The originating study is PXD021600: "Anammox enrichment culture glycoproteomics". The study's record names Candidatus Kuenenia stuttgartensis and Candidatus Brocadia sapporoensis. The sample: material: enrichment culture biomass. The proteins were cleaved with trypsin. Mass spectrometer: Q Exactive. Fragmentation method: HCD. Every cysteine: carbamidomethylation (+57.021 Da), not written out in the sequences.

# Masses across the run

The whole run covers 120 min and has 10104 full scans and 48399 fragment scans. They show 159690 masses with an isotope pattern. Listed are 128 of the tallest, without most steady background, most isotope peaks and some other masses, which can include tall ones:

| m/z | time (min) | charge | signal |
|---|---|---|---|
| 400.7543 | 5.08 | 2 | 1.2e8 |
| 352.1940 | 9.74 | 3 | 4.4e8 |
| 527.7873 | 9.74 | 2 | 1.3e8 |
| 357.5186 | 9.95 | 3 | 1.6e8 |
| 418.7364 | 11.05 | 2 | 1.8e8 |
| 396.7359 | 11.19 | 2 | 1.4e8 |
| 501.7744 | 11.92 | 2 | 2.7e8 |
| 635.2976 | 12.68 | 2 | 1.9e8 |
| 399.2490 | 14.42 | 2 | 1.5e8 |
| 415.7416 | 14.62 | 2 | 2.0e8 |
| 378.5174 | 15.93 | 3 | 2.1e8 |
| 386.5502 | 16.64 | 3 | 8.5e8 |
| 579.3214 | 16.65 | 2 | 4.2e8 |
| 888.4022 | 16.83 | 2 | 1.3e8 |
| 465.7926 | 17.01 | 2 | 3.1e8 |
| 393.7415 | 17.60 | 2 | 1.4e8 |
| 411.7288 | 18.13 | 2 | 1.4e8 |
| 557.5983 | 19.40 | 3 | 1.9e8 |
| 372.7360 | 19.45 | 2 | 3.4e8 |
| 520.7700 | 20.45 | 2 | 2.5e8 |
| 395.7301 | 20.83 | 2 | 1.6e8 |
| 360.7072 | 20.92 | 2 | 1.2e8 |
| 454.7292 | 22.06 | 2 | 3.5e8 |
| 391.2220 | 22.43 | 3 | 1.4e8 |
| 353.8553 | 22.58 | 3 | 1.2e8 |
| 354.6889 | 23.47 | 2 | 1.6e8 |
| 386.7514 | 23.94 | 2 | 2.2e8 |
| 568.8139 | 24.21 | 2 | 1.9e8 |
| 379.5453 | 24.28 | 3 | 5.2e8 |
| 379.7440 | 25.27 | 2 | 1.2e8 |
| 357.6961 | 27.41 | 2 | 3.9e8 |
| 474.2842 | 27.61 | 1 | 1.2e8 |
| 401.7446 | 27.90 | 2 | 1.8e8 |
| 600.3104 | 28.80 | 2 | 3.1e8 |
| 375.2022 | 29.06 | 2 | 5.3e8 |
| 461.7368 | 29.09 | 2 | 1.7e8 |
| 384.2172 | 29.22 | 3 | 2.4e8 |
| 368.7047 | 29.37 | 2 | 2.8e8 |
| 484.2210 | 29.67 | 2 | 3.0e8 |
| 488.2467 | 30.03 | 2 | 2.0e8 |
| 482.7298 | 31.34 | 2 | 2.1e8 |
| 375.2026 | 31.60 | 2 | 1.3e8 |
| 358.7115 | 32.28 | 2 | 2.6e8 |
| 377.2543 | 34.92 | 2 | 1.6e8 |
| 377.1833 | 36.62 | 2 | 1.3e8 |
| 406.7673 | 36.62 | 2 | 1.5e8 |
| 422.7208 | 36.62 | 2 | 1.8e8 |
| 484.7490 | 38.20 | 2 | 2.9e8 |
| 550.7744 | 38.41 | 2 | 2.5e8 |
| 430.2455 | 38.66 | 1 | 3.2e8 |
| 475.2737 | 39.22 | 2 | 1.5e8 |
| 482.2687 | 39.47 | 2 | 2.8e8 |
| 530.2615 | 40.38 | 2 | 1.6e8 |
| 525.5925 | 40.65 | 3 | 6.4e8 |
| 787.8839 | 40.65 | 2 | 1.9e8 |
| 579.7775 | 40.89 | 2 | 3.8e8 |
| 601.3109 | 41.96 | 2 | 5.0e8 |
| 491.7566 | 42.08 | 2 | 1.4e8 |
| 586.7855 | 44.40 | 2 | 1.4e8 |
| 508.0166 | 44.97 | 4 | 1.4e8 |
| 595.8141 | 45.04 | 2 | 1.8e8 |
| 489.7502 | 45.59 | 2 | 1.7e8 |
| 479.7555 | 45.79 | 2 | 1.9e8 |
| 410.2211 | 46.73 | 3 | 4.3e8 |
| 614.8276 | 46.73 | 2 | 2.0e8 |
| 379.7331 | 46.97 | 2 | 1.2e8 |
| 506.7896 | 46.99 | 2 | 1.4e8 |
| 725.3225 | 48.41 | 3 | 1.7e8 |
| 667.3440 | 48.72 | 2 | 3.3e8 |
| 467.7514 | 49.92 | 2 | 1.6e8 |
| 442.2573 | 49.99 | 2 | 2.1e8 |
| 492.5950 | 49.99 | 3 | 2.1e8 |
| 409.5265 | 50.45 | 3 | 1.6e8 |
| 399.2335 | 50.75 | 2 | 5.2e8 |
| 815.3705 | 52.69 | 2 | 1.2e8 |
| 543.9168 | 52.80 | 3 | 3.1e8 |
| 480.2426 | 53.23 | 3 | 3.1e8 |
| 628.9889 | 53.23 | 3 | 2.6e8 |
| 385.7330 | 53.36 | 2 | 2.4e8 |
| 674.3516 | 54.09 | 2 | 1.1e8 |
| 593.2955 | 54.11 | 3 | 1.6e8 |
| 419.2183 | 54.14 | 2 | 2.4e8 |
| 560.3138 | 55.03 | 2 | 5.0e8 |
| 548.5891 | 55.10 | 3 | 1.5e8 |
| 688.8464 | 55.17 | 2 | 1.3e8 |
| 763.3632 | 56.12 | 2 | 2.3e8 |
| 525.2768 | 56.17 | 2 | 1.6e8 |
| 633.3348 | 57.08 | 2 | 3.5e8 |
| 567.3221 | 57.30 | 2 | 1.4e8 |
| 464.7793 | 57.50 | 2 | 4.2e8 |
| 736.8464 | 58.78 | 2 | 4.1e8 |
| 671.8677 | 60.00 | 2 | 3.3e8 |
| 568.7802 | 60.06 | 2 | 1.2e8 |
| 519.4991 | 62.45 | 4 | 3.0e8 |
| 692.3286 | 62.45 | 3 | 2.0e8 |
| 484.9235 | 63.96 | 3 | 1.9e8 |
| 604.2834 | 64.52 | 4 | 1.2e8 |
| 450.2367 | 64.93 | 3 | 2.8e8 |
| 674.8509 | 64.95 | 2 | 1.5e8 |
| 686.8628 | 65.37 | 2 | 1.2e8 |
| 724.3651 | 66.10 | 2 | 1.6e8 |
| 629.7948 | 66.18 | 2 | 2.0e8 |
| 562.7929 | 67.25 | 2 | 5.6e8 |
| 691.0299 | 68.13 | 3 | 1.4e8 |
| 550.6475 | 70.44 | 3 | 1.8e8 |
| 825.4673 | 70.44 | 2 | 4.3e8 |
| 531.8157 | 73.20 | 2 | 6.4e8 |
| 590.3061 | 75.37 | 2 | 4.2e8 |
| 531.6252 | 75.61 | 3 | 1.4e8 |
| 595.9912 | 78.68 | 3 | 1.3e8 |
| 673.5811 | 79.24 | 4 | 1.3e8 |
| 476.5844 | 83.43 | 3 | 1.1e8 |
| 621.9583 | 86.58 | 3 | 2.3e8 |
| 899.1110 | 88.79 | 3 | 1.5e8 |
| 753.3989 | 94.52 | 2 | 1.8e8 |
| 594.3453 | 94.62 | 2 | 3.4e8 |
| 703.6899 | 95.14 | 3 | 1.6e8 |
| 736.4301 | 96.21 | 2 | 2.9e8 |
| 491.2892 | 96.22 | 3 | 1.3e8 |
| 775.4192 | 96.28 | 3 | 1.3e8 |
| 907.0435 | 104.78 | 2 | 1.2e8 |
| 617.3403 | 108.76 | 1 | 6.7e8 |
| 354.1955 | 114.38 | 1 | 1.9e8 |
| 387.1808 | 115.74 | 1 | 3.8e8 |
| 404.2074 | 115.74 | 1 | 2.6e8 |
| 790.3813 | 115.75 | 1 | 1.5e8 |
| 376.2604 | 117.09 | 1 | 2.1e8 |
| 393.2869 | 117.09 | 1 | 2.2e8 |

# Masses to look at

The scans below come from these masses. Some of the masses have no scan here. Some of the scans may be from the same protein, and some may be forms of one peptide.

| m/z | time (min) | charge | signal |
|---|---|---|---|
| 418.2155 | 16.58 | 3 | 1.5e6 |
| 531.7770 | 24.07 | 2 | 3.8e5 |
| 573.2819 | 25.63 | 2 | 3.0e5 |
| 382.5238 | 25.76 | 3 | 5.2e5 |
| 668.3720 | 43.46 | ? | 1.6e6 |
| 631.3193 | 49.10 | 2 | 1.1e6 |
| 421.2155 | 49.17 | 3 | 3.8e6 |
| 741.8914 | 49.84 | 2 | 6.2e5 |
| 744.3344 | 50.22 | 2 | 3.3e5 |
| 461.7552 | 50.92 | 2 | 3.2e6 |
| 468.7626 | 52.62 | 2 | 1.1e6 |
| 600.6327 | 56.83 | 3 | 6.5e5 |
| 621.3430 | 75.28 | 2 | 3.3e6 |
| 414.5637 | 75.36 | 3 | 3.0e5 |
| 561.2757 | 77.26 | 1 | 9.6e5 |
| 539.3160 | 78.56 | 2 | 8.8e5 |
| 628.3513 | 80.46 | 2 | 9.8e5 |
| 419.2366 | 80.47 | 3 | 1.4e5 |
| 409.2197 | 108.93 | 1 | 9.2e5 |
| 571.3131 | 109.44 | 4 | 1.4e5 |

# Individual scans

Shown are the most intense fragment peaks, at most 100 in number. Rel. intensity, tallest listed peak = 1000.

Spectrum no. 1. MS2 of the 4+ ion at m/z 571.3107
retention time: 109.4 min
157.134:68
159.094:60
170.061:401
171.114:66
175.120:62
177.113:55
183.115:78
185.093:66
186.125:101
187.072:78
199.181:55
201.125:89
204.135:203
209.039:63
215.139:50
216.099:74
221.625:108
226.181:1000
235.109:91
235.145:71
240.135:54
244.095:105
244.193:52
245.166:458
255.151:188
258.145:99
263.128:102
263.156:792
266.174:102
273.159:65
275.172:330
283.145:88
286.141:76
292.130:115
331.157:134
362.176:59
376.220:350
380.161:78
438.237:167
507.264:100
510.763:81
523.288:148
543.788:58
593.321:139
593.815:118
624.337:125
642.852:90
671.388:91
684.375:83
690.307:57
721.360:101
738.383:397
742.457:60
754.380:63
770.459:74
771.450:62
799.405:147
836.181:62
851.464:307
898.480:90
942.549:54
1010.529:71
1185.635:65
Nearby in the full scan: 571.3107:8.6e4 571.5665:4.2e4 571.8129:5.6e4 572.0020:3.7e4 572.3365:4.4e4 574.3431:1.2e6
Matched peaks: -
Peptide call: unknown

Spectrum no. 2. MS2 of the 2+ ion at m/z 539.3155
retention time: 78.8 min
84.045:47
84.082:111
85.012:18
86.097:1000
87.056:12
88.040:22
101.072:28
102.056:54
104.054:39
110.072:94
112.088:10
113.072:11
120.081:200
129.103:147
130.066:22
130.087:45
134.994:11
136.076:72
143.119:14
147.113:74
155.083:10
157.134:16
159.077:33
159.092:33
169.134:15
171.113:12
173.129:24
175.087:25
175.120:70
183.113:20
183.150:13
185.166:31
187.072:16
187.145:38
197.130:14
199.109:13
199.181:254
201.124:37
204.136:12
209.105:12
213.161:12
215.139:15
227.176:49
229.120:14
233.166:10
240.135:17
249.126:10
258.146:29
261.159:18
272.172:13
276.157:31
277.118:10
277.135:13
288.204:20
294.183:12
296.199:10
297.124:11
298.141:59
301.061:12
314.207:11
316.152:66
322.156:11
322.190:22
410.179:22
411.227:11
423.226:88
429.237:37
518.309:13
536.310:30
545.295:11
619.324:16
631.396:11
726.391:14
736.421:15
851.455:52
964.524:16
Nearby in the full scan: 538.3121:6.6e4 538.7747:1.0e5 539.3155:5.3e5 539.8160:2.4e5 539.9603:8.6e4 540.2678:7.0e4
Matched peaks:
- y1 +K, 147.11
- y2 +E, 276.16
- y3 +F, 423.23
- y4 +I, 536.31
- y6 +SL, 736.42
- y7 +D, 851.46
- b2 +LL, 227.18
- b4 +DS, 429.24
- y1-H2O, 129.10
- y1-NH3, 130.09
- y2-H2O, 258.15
- b4-H2O, 411.23
- a2, 199.18
- a3, 314.21
- int(SL-CO), 173.13
- int(SL-H2O), 183.11
- int(SL), 201.12
- int(LD), 229.12
- int(IF-CO), 233.17
- int(FE-CO), 249.13
- int(IF), 261.16
- int(FE), 277.12
- int(LDS-H2O), 298.14
- int(LDS), 316.15
- immonium E-H2O, 84.05
- immonium K-NH3, 84.08
- immonium L/I, 86.10
- immonium D, 88.04
- immonium E, 102.06
- immonium F, 120.08
Peptide call: LLDSLIFEK
Match probability: 0.99
Could also be: -
Protein: Uncharacterized protein (KSMBR1_3560, Q1Q3W8, Kuenenia stuttgartiensis)

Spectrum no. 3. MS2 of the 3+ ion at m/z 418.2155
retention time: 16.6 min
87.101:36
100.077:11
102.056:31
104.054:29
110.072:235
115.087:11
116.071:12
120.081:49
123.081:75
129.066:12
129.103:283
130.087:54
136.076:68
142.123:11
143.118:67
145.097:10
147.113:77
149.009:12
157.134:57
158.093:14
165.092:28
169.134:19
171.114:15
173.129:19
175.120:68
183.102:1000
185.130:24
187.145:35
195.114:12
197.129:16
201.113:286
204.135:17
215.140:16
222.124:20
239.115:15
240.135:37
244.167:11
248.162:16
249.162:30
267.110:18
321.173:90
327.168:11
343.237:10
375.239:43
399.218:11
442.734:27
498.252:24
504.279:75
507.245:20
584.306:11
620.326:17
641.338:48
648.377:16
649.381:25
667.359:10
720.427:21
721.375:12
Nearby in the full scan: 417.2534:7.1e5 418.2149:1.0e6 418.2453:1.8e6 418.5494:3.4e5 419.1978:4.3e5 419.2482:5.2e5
Matched peaks:
- y1 +R, 175.12
- y3 +SL, 375.24
- y4 +E, 504.28
- y5 +H, 641.34
- y5²⁺, 321.17
- y7²⁺ +GV, 399.22
- y8²⁺ +S, 442.73
- b2 +[-17.0265]-QK, 240.14
- y1-NH3, 158.09
- y9-H2O²⁺, 498.25
- b2-H2O, 222.12
- immonium E, 102.06
- immonium H, 110.07
Peptide call: [-17.0265]-QKESGVHESLR
Match probability: 0.99
Could also be: -
Protein: Small ribosomal subunit protein uS19 (rpsS, Q1Q153, Kuenenia stuttgartiensis)

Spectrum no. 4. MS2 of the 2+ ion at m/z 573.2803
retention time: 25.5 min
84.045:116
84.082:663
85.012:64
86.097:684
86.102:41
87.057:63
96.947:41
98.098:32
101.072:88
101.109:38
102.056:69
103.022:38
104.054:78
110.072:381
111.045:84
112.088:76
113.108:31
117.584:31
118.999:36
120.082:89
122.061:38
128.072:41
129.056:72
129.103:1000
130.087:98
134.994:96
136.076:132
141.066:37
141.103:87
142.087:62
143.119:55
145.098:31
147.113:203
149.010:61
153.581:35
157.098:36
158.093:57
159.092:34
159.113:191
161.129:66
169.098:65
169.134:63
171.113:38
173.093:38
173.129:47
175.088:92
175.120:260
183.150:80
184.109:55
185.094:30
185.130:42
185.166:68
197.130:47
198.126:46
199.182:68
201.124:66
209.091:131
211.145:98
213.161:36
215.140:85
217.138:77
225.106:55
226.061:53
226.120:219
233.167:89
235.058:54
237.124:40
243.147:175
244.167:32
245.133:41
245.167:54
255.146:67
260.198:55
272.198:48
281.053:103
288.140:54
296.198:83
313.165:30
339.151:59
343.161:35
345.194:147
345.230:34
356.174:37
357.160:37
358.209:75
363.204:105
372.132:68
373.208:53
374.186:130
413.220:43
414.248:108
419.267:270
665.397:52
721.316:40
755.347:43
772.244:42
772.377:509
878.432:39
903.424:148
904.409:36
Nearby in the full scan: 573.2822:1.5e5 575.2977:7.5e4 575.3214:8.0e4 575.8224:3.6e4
Matched peaks:
- y1 +R, 175.12
- y6, 772.38
- y7 +M, 903.42
- b2 +NK, 243.15
- b3 +M, 374.19
- y1-NH3, 158.09
- y6-NH3, 755.35
- b2-NH3, 226.12
- b3-H2O, 356.17
- b3-NH3, 357.16
- a1, 87.06
- immonium E-H2O, 84.05
- immonium K-NH3, 84.08
- immonium K, 101.11
- immonium E, 102.06
- immonium M, 104.05
- immonium R-NH3, 112.09
- immonium W, 159.09
Peptide call: NKMPAWNER
Match probability: 0.90
Could also be: -
Protein: Cytochrome c-552 Ks_3357 (petJ, Q30JB4, Kuenenia stuttgartiensis)

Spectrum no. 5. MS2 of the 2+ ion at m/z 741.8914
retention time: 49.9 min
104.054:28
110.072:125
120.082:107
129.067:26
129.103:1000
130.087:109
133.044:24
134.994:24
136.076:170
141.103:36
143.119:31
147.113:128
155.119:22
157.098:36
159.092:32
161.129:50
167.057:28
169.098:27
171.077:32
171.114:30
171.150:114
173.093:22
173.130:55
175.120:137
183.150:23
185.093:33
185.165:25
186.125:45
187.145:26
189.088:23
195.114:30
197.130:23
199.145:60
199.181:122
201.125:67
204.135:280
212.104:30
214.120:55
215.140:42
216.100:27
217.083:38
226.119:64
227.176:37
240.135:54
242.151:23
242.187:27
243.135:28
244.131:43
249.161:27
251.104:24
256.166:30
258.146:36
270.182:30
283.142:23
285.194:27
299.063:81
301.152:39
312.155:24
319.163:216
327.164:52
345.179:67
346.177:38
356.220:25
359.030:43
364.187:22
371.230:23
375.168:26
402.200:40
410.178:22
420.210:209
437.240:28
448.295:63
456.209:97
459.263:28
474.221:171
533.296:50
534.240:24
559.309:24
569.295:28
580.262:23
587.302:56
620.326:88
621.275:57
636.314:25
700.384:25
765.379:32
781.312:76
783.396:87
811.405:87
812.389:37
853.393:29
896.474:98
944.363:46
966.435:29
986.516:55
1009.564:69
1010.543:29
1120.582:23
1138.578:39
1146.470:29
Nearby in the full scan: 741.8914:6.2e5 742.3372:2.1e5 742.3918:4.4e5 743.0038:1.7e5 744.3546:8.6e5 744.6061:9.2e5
Matched peaks:
- y1 +K, 147.11
- y2 +G, 204.14
- y3 +N[+0.9840], 319.16
- y4 +T, 420.21
- y5 +I, 533.30
- y6 +S, 620.33
- y7 +Y, 783.40
- y8 +L, 896.47
- y9 +I, 1009.56
- b2 +TD, 217.08
- b3 +K, 345.18
- b4 +E, 474.22
- b5 +I, 587.30
- b6 +L, 700.38
- y1-H2O, 129.10
- y1-NH3, 130.09
- y2-H2O, 186.13
- y3-H2O, 301.15
- y4-H2O, 402.20
- y7-H2O, 765.38
- b3-H2O, 327.16
- b4-H2O, 456.21
- b5-H2O, 569.30
- a2, 189.09
- a5, 559.31
- int(LYS-H2O), 346.18
- int(EIL), 356.22
- int(LYS), 364.19
- int(KEI), 371.23
- immonium Y, 136.08
Peptide call: TDKEILYSITN[+0.9840]GK
Match probability: 0.99
Could also be: -
Protein: Cytochrome c-552 Ks_3357 (petJ, Q30JB4, Kuenenia stuttgartiensis)

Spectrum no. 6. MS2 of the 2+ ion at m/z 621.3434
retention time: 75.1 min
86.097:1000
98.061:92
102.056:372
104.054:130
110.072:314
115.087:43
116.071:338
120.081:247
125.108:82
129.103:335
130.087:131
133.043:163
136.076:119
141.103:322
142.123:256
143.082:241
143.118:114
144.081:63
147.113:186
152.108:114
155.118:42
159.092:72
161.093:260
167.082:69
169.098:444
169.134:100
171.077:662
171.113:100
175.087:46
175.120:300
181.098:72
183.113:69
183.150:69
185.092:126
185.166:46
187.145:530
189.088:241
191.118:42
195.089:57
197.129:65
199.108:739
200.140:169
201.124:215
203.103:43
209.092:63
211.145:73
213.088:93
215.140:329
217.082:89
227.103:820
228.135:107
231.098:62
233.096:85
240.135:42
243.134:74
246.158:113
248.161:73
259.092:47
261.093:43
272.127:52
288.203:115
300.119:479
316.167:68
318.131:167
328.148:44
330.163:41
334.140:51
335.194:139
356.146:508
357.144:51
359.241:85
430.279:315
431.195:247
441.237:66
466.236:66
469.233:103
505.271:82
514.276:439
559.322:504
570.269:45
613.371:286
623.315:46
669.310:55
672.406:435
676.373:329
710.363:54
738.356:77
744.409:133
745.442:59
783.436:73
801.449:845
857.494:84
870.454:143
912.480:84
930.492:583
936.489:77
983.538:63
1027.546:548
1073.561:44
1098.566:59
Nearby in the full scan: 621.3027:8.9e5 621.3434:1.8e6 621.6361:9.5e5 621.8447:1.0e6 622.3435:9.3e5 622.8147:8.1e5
Matched peaks:
- y1 +R, 175.12
- y2 +A, 246.16
- y3 +L, 359.24
- y4 +A, 430.28
- y5 +E, 559.32
- y6 +I, 672.41
- y7 +E, 801.45
- y8 +E, 930.49
- y9 +P, 1027.55
- y9²⁺, 514.28
- b2 +LT, 215.14
- b4 +PE, 441.24
- y7-H2O, 783.44
- y8-H2O, 912.48
- y9-H2O²⁺, 505.27
- b2-H2O, 197.13
- a2, 187.15
- int(PEE), 356.15
- int(PEEI), 469.23
- int(PEEIEA), 669.31
- immonium L/I, 86.10
- immonium E, 102.06
Peptide call: LTPEEIEALAR
Match probability: 0.99
Could also be: -
Protein: Cytochrome c-552 Ks_3357 (petJ, Q30JB4, Kuenenia stuttgartiensis)

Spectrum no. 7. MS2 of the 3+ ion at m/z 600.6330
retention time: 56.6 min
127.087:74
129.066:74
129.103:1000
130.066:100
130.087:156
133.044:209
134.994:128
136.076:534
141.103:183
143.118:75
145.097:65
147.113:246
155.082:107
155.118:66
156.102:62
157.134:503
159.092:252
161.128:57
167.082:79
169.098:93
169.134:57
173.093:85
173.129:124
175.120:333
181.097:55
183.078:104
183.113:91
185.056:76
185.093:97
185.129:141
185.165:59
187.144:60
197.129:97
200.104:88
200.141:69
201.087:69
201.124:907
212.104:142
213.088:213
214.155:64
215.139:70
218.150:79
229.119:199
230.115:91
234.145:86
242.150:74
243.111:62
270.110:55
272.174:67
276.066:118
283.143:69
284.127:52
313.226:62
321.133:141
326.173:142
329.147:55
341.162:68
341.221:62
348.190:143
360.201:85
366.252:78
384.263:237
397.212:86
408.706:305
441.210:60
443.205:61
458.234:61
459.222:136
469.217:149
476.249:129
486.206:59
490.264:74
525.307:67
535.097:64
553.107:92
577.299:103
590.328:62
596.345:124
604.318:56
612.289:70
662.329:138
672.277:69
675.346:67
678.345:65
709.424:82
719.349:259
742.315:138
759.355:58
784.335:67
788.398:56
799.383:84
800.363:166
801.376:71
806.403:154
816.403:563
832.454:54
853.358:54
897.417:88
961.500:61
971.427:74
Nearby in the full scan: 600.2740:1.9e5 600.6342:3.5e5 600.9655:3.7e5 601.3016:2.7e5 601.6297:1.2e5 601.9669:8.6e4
Matched peaks:
- y1 +K, 147.11
- y2 +S, 234.15
- y3 +N, 348.19
- y4 +Q, 476.25
- y5 +W, 662.33
- y6 +G, 719.35
- y7 +P, 816.40
- y7²⁺, 408.71
- b2 +AL, 185.13
- b3 +K, 313.23
- b4 +A, 384.26
- b6 +PD, 596.35
- b7 +L, 709.42
- y1-H2O, 129.10
- y1-NH3, 130.09
- y4-H2O, 458.23
- y4-NH3, 459.22
- y4-NH3²⁺, 230.12
- y7-NH3, 799.38
- b4-H2O, 366.25
- a2, 157.13
- int(DPG), 270.11
- int(APD), 284.13
- int(PDL), 326.17
- int(PGW), 341.16
- int(APDL), 397.21
- int(PDLC), 486.21
- immonium C(cam), 133.04
- immonium W, 159.09
Peptide call: ALKAPDLCDPGWQNSK
Match probability: 0.99
Could also be: -
Protein: Cytochrome c-552 Ks_3357 (petJ, Q30JB4, Kuenenia stuttgartiensis)

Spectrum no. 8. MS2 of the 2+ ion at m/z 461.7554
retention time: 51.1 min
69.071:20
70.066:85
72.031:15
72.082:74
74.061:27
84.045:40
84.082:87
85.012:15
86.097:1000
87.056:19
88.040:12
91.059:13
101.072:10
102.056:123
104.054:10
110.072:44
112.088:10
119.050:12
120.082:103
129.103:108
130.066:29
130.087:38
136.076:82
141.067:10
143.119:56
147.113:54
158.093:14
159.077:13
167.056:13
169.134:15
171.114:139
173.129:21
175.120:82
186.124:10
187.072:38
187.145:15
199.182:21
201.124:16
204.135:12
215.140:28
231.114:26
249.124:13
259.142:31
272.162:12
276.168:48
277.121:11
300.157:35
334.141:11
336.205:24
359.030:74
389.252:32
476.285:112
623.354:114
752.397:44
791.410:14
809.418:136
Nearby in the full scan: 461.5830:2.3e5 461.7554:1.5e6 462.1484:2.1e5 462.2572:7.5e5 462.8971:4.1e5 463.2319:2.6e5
Matched peaks:
- y1 +R, 175.12
- y2 +T, 276.17
- y3 +L, 389.25
- y4 +S, 476.29
- y5 +F, 623.35
- y6 +E, 752.40
- y7 +G, 809.42
- b2 +LG, 171.11
- b3 +E, 300.16
- y1-NH3, 158.09
- y2-NH3, 259.14
- y7-H2O, 791.41
- a2, 143.12
- a3, 272.16
- int(GE-CO), 159.08
- int(SL-CO), 173.13
- int(GE), 187.07
- int(LT-CO), 187.15
- int(SL), 201.12
- int(LT), 215.14
- int(EF-CO), 249.12
- int(EF), 277.12
- int(GEF), 334.14
- immonium T, 74.06
- immonium E-H2O, 84.05
- immonium L/I, 86.10
- immonium E, 102.06
- immonium R-NH3, 112.09
- immonium F, 120.08
Peptide call: LGEFSLTR
Match probability: 0.99
Could also be: -
Protein: Small ribosomal subunit protein uS19 (rpsS, Q1Q153, Kuenenia stuttgartiensis)

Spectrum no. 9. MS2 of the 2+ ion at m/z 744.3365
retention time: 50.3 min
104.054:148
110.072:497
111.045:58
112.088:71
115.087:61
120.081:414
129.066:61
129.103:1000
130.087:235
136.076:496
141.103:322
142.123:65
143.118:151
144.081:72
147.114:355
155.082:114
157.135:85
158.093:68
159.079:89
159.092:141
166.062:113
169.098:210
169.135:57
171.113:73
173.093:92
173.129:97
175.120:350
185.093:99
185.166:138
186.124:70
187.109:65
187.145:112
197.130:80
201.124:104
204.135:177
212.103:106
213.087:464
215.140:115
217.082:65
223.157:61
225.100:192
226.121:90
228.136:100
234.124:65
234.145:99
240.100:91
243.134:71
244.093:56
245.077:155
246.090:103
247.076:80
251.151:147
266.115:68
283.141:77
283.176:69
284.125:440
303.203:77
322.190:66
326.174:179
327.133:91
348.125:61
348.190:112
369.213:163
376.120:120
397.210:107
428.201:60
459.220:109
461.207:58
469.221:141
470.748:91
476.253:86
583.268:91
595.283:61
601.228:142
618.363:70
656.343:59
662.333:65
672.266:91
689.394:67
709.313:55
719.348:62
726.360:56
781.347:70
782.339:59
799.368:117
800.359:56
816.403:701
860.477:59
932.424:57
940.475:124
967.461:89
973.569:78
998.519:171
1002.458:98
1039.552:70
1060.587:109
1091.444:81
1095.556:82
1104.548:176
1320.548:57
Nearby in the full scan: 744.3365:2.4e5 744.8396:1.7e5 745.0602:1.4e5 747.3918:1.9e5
Relative to scan 7, this peptide measures about 312.22 Da lighter. The peaks in common include that scan's y1, y2, y3, y4, y5, y6 and y7. Shifted by that mass: scan 7's b6 to 284.13 (b3 here), b7 to 397.21 (b4 here).
Matched peaks:
- y1 +K, 147.11
- y2 +S, 234.15
- y3 +N, 348.19
- y4 +Q, 476.25
- y5 +W, 662.33
- y6 +G, 719.35
- y7 +P, 816.40
- b2 +AP, 169.10
- b3 +D, 284.13
- b4 +L, 397.21
- b6 +CD, 672.27
- y1-H2O, 129.10
- y1-NH3, 130.09
- y4-NH3, 459.22
- y7-NH3, 799.37
- b3-H2O, 266.12
- a2, 141.10
- a4, 369.21
- int(PDL), 326.17
- int(PGWQ), 469.22
- int(PGWQN), 583.27
- int(PDLCD), 601.23
- immonium W, 159.09
Peptide call: APDLCDPGWQNSK
Match probability: 0.99
Could also be: -
Protein: Cytochrome c-552 Ks_3357 (petJ, Q30JB4, Kuenenia stuttgartiensis)

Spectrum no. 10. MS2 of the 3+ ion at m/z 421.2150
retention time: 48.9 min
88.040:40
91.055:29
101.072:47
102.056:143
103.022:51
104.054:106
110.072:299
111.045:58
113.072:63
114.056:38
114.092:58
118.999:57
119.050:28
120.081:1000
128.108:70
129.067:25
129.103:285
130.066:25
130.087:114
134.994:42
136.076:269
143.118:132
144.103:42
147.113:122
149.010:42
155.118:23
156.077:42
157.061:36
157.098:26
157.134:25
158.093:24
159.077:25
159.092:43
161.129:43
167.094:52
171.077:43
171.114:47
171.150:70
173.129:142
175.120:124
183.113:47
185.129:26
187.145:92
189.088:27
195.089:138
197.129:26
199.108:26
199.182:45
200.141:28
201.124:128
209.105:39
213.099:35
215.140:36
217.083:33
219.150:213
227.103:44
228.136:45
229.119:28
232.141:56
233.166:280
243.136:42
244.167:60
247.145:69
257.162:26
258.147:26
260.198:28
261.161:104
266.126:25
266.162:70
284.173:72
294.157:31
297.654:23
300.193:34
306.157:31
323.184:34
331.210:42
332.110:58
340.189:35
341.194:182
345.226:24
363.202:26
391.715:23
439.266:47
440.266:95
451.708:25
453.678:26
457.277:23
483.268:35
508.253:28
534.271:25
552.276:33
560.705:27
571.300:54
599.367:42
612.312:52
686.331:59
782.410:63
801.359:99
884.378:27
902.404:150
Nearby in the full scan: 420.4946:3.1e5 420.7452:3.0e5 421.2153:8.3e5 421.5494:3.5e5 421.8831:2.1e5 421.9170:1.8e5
Matched peaks:
- y1 +K, 147.11
- y2 +H, 284.17
- y3 +G, 341.19
- y4 +V, 440.27
- y5 +M, 571.30
- y6 +D, 686.33
- y7 +D, 801.36
- y8 +T, 902.40
- y8²⁺, 451.71
- b2 +LF, 261.16
- y1-H2O, 129.10
- y1-NH3, 130.09
- y2-H2O, 266.16
- y3-H2O, 323.18
- a2, 233.17
- int(VGH), 294.16
- int(TDD), 332.11
- immonium D, 88.04
- immonium M, 104.05
- immonium H, 110.07
- immonium F, 120.08
Peptide call: LFVTDDMVGHK
Match probability: 0.99
Could also be: -
Protein: Small ribosomal subunit protein uS19 (rpsS, Q1Q153, Kuenenia stuttgartiensis)

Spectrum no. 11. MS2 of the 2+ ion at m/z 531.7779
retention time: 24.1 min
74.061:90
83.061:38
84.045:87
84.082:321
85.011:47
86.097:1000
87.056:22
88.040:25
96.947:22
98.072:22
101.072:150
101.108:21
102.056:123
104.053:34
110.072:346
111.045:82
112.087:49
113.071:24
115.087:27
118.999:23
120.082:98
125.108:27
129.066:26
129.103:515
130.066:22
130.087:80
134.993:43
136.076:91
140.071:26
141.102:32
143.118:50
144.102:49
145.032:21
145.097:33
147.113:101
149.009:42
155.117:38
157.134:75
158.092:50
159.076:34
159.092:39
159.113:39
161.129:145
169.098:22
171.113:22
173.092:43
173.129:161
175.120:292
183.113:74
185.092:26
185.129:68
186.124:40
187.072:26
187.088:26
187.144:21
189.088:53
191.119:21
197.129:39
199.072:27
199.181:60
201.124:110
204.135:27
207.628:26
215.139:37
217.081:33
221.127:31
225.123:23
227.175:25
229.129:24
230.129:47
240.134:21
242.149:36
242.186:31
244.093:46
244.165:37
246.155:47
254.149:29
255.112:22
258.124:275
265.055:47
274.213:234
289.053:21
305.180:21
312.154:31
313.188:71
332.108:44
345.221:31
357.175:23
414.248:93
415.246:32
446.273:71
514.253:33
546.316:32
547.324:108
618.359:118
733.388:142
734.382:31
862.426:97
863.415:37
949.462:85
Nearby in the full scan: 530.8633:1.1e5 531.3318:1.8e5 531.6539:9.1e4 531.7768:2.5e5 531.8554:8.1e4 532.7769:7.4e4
Matched peaks:
- y1 +R, 175.12
- y2 +A, 246.16
- y4 +TV, 446.27
- y5 +T, 547.32
- y6 +A, 618.36
- y7 +D, 733.39
- y8 +E, 862.43
- y9 +S, 949.46
- b2 +LS, 201.12
- y1-NH3, 158.09
- y2-NH3, 229.13
- b2-H2O, 183.11
- b3-H2O, 312.15
- a2, 173.13
- int(SED), 332.11
- immonium T, 74.06
- immonium E-H2O, 84.05
- immonium L/I, 86.10
- immonium D, 88.04
- immonium E, 102.06
- immonium R-NH3, 112.09
Peptide call: LSEDATTVAR
Match probability: 0.99
Could also be: -
Protein: Uncharacterized protein (KSMBR1_3560, Q1Q3W8, Kuenenia stuttgartiensis)

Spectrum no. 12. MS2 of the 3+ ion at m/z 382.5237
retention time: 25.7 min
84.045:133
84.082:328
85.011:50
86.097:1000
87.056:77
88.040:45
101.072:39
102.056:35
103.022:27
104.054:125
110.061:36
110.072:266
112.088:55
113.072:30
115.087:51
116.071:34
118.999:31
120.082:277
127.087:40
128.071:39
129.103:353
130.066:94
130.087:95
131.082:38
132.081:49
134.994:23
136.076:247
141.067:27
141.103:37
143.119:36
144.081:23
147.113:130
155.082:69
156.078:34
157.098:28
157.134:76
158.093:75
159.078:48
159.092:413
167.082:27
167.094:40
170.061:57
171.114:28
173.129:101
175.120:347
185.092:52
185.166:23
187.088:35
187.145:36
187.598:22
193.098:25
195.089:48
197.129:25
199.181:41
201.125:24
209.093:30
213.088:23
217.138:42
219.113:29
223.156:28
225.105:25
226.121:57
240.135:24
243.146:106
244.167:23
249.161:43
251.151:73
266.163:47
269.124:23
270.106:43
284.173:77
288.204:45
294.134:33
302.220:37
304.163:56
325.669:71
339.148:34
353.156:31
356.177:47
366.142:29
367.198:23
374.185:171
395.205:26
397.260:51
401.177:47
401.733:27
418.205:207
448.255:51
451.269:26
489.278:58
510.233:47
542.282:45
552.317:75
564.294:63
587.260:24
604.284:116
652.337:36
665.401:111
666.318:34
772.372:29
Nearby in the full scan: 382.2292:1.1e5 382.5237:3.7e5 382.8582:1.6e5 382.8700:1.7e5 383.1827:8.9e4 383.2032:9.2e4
The same neutral mass as scan 4, at another charge and at about the same time. Shared peaks include scan 4's b2, b3, y1 and y6.
Matched peaks:
- y1 +R, 175.12
- y2 +E, 304.16
- y3 +N, 418.21
- y4 +W, 604.28
- y6 +PA, 772.37
- b2 +NK, 243.15
- b3 +M, 374.19
- b3²⁺, 187.60
- b5 +PA, 542.28
- y1-NH3, 158.09
- y3-NH3, 401.18
- y4-NH3, 587.26
- y4-NH3²⁺, 294.13
- b2-NH3, 226.12
- b2-H2O²⁺, 113.07
- b3-H2O, 356.18
- a1, 87.06
- immonium E-H2O, 84.05
- immonium K-NH3, 84.08
- immonium E, 102.06
- immonium M, 104.05
- immonium R-NH3, 112.09
- immonium W, 159.09
Peptide call: NKMPAWNER
Match probability: 0.99
Could also be: -
Protein: Cytochrome c-552 Ks_3357 (petJ, Q30JB4, Kuenenia stuttgartiensis)

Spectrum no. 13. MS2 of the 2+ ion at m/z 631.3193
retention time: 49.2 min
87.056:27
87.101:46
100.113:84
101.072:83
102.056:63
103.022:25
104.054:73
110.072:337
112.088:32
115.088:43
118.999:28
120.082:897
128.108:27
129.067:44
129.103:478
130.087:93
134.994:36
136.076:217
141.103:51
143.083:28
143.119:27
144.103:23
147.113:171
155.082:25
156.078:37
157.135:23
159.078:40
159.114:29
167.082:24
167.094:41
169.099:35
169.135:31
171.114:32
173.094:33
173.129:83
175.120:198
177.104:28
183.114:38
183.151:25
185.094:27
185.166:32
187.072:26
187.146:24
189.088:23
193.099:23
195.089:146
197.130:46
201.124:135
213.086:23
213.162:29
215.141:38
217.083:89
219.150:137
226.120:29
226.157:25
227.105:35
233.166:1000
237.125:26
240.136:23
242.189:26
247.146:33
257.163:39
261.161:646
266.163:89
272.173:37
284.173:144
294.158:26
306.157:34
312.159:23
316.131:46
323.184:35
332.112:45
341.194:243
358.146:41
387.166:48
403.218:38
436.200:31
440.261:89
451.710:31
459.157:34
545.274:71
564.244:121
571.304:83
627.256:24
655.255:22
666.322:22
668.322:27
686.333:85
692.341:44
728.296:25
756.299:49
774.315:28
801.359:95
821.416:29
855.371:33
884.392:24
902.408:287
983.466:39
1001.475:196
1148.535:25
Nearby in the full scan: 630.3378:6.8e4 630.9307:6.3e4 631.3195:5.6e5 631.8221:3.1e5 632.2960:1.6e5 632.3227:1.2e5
Same neutral mass as scan 10, at another charge and at about the same time. Shared peaks include that scan's y2, y3, y4, y5, y6, y7, y8 and y8²⁺.
Matched peaks:
- y1 +K, 147.11
- y2 +H, 284.17
- y3 +G, 341.19
- y4 +V, 440.26
- y5 +M, 571.30
- y6 +D, 686.33
- y7 +D, 801.36
- y8 +T, 902.41
- y8²⁺, 451.71
- y9 +V, 1001.48
- y10 +F, 1148.54
- b2 +LF, 261.16
- y1-H2O, 129.10
- y1-NH3, 130.09
- y2-H2O, 266.16
- y3-H2O, 323.18
- y6-H2O, 668.32
- y8-H2O, 884.39
- y9-H2O, 983.47
- a2, 233.17
- int(GH-CO), 167.09
- int(VT-CO), 173.13
- int(VT-H2O), 183.11
- int(TD-CO), 189.09
- int(GH), 195.09
- int(VT), 201.12
- int(TD), 217.08
- int(FV-CO), 219.15
- int(FV), 247.15
- int(VGH), 294.16
- int(TDD), 332.11
- immonium M, 104.05
- immonium H, 110.07
- immonium F, 120.08
Peptide call: LFVTDDMVGHK
Match probability: 0.99
Could also be: -
Protein: Small ribosomal subunit protein uS19 (rpsS, Q1Q153, Kuenenia stuttgartiensis)

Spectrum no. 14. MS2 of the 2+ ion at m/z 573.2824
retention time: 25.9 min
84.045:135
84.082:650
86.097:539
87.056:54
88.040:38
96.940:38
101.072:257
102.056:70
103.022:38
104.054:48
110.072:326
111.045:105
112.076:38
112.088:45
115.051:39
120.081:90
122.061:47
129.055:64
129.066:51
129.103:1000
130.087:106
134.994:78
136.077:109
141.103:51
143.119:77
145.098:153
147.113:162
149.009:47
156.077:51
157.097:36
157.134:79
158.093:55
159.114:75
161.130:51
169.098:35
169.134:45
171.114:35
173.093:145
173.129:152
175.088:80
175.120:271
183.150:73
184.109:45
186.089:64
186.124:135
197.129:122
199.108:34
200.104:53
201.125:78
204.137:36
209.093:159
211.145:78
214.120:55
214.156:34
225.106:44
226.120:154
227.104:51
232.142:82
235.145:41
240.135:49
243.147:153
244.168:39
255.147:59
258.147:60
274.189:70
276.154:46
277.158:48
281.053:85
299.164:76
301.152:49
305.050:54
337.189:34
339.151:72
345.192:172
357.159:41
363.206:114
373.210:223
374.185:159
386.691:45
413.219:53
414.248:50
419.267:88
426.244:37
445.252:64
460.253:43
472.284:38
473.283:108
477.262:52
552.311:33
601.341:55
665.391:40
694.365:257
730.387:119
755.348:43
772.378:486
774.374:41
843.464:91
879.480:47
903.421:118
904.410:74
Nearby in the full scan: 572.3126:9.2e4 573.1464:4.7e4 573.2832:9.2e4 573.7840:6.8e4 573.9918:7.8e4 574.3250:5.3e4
Same neutral mass as scan 12, in a different charge state and at about the same time. The peaks in common include scan 12's b2, b3, y1 and y6.
Matched peaks:
- y1 +R, 175.12
- y6, 772.38
- y6²⁺, 386.69
- y7 +M, 903.42
- b2 +NK, 243.15
- b3 +M, 374.19
- y1-NH3, 158.09
- y6-NH3, 755.35
- b2-NH3, 226.12
- b3-NH3, 357.16
- a1, 87.06
- immonium E-H2O, 84.05
- immonium K-NH3, 84.08
- immonium E, 102.06
- immonium M, 104.05
- immonium R-NH3, 112.09
Peptide call: NKMPAWNER
Match probability: 0.85
Could also be: anything else (0.15)
Protein: Cytochrome c-552 Ks_3357 (petJ, Q30JB4, Kuenenia stuttgartiensis)

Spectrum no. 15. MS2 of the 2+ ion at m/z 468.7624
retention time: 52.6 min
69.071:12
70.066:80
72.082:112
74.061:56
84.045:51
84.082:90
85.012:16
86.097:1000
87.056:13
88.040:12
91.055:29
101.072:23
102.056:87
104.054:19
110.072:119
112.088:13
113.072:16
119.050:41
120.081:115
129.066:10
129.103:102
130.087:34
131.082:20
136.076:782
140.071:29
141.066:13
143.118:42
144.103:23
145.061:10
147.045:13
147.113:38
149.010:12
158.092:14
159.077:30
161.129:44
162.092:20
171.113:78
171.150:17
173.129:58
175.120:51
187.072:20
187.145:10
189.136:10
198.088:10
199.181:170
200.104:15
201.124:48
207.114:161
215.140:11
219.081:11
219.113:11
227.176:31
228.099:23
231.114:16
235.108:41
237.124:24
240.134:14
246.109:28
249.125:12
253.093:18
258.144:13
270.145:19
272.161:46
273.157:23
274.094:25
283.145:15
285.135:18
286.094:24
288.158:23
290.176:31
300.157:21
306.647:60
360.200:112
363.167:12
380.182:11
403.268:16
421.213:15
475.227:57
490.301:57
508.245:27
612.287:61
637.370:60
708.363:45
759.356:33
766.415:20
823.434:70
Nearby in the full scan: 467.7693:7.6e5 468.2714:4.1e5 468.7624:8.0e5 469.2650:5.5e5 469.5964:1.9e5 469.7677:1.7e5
Against scan 8, the neutral mass is about 14.01 Da heavier. The peaks in common include scan 8's b2 and b3. Moved by the same mass: scan 8's y1 to 189.14, y3 to 403.27, y4 to 490.30, y5 to 637.37, y6 to 766.42.
Matched peaks:
- y1 +R[+14.0157], 189.14
- y3 +LT, 403.27
- y4 +S, 490.30
- y5 +F, 637.37
- y6 +E, 766.42
- y7 +G, 823.43
- b2 +LG, 171.11
- b3 +E, 300.16
- y2-NH3, 273.16
- a2, 143.12
- a3, 272.16
- immonium T, 74.06
- immonium E-H2O, 84.05
- immonium L/I, 86.10
- immonium E, 102.06
- immonium F, 120.08
Peptide call: LGEFSLTR[+14.0157]
Match probability: 0.50
Could also be: anything else (0.50)
Protein: Small ribosomal subunit protein uS19 (rpsS, Q1Q153, Kuenenia stuttgartiensis), if the peptide is right

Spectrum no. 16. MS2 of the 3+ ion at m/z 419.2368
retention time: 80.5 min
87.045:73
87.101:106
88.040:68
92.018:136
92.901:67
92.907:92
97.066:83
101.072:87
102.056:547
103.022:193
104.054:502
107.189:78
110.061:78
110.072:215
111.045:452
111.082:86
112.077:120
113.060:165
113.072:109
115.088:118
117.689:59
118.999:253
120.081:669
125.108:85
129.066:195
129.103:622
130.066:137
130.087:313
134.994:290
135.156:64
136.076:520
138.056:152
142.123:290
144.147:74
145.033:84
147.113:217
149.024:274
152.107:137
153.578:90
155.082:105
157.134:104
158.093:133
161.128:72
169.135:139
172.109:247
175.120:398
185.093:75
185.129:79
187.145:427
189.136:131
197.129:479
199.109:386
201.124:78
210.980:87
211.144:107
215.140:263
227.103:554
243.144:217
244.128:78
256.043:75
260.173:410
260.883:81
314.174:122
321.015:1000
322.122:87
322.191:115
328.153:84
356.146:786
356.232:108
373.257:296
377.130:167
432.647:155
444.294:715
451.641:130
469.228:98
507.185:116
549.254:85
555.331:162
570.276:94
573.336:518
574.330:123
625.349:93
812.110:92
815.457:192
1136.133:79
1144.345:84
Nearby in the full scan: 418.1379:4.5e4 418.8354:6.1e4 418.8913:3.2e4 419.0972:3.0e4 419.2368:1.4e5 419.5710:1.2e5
Relative to scan 6, the neutral mass is about 14.02 Da heavier. Shared peaks include that scan's b2. Shifted by that mass: that scan's y1 to 189.14, y2 to 260.17, y3 to 373.26, y4 to 444.29, y5 to 573.34.
Matched peaks:
- y1 +R[+14.0157], 189.14
- y2 +A, 260.17
- y3 +L, 373.26
- y4 +A, 444.29
- y5 +E, 573.34
- y7 +EI, 815.46
- b2 +LT, 215.14
- b5 +PEE, 570.28
- y1-NH3, 172.11
- y2-NH3, 243.14
- y3-NH3, 356.23
- y5-H2O, 555.33
- b2-H2O, 197.13
- a2, 187.15
- int(IEA), 314.17
- int(TPE), 328.15
- int(PEE), 356.15
- int(PEEI), 469.23
- immonium E, 102.06
Peptide call: LTPEEIEALAR[+14.0157]
Match probability: 0.85
Could also be: anything else (0.15)
Protein: Cytochrome c-552 Ks_3357 (petJ, Q30JB4, Kuenenia stuttgartiensis)

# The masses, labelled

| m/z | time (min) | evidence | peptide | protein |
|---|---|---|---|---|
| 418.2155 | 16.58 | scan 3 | [-17.0265]-QKESGVHESLR | rpsS |
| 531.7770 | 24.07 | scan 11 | LSEDATTVAR | Uncharacterized protein (Q1Q3W8) |
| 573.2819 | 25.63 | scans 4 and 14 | NKMPAWNER | petJ |
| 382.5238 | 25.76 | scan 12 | NKMPAWNER | petJ |
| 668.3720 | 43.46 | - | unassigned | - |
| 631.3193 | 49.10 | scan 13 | LFVTDDMVGHK | rpsS |
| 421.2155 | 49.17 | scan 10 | LFVTDDMVGHK | rpsS |
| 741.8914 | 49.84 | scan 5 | TDKEILYSITN[+0.9840]GK | petJ |
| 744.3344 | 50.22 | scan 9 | APDLCDPGWQNSK | petJ |
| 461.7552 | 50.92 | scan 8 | LGEFSLTR | rpsS |
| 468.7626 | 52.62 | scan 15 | LGEFSLTR[+14.0157] (uncertain) | rpsS, if the peptide is right |
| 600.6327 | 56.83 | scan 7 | ALKAPDLCDPGWQNSK | petJ |
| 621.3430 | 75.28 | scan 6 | LTPEEIEALAR | petJ |
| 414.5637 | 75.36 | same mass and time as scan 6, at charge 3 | LTPEEIEALAR | petJ |
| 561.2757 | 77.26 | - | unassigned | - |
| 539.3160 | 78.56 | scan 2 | LLDSLIFEK | Uncharacterized protein (Q1Q3W8) |
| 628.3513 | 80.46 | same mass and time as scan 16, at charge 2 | LTPEEIEALAR[+14.0157] | petJ |
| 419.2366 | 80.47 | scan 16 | LTPEEIEALAR[+14.0157] | petJ |
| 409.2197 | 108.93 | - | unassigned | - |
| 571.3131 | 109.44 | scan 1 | unassigned | - |

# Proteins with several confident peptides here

- Scans 2 and 11: 2 peptides of Uncharacterized protein (KSMBR1_3560, Q1Q3W8, Kuenenia stuttgartiensis). These scans cover residues 429-438 and 443-451 of its 476 residues.
- Scans 3, 8, 10 and 13: 3 peptides of Small ribosomal subunit protein uS19 (rpsS, Q1Q153, Kuenenia stuttgartiensis). These scans cover residues 23-33 and 61-79 of its 89 residues. Scan 15 may belong here too.
- Scans 4, 5, 6, 7, 9, 12, 14 and 16: 5 peptides of Cytochrome c-552 Ks_3357 (petJ, Q30JB4, Kuenenia stuttgartiensis). These scans cover residues 63-111 of its 121 residues.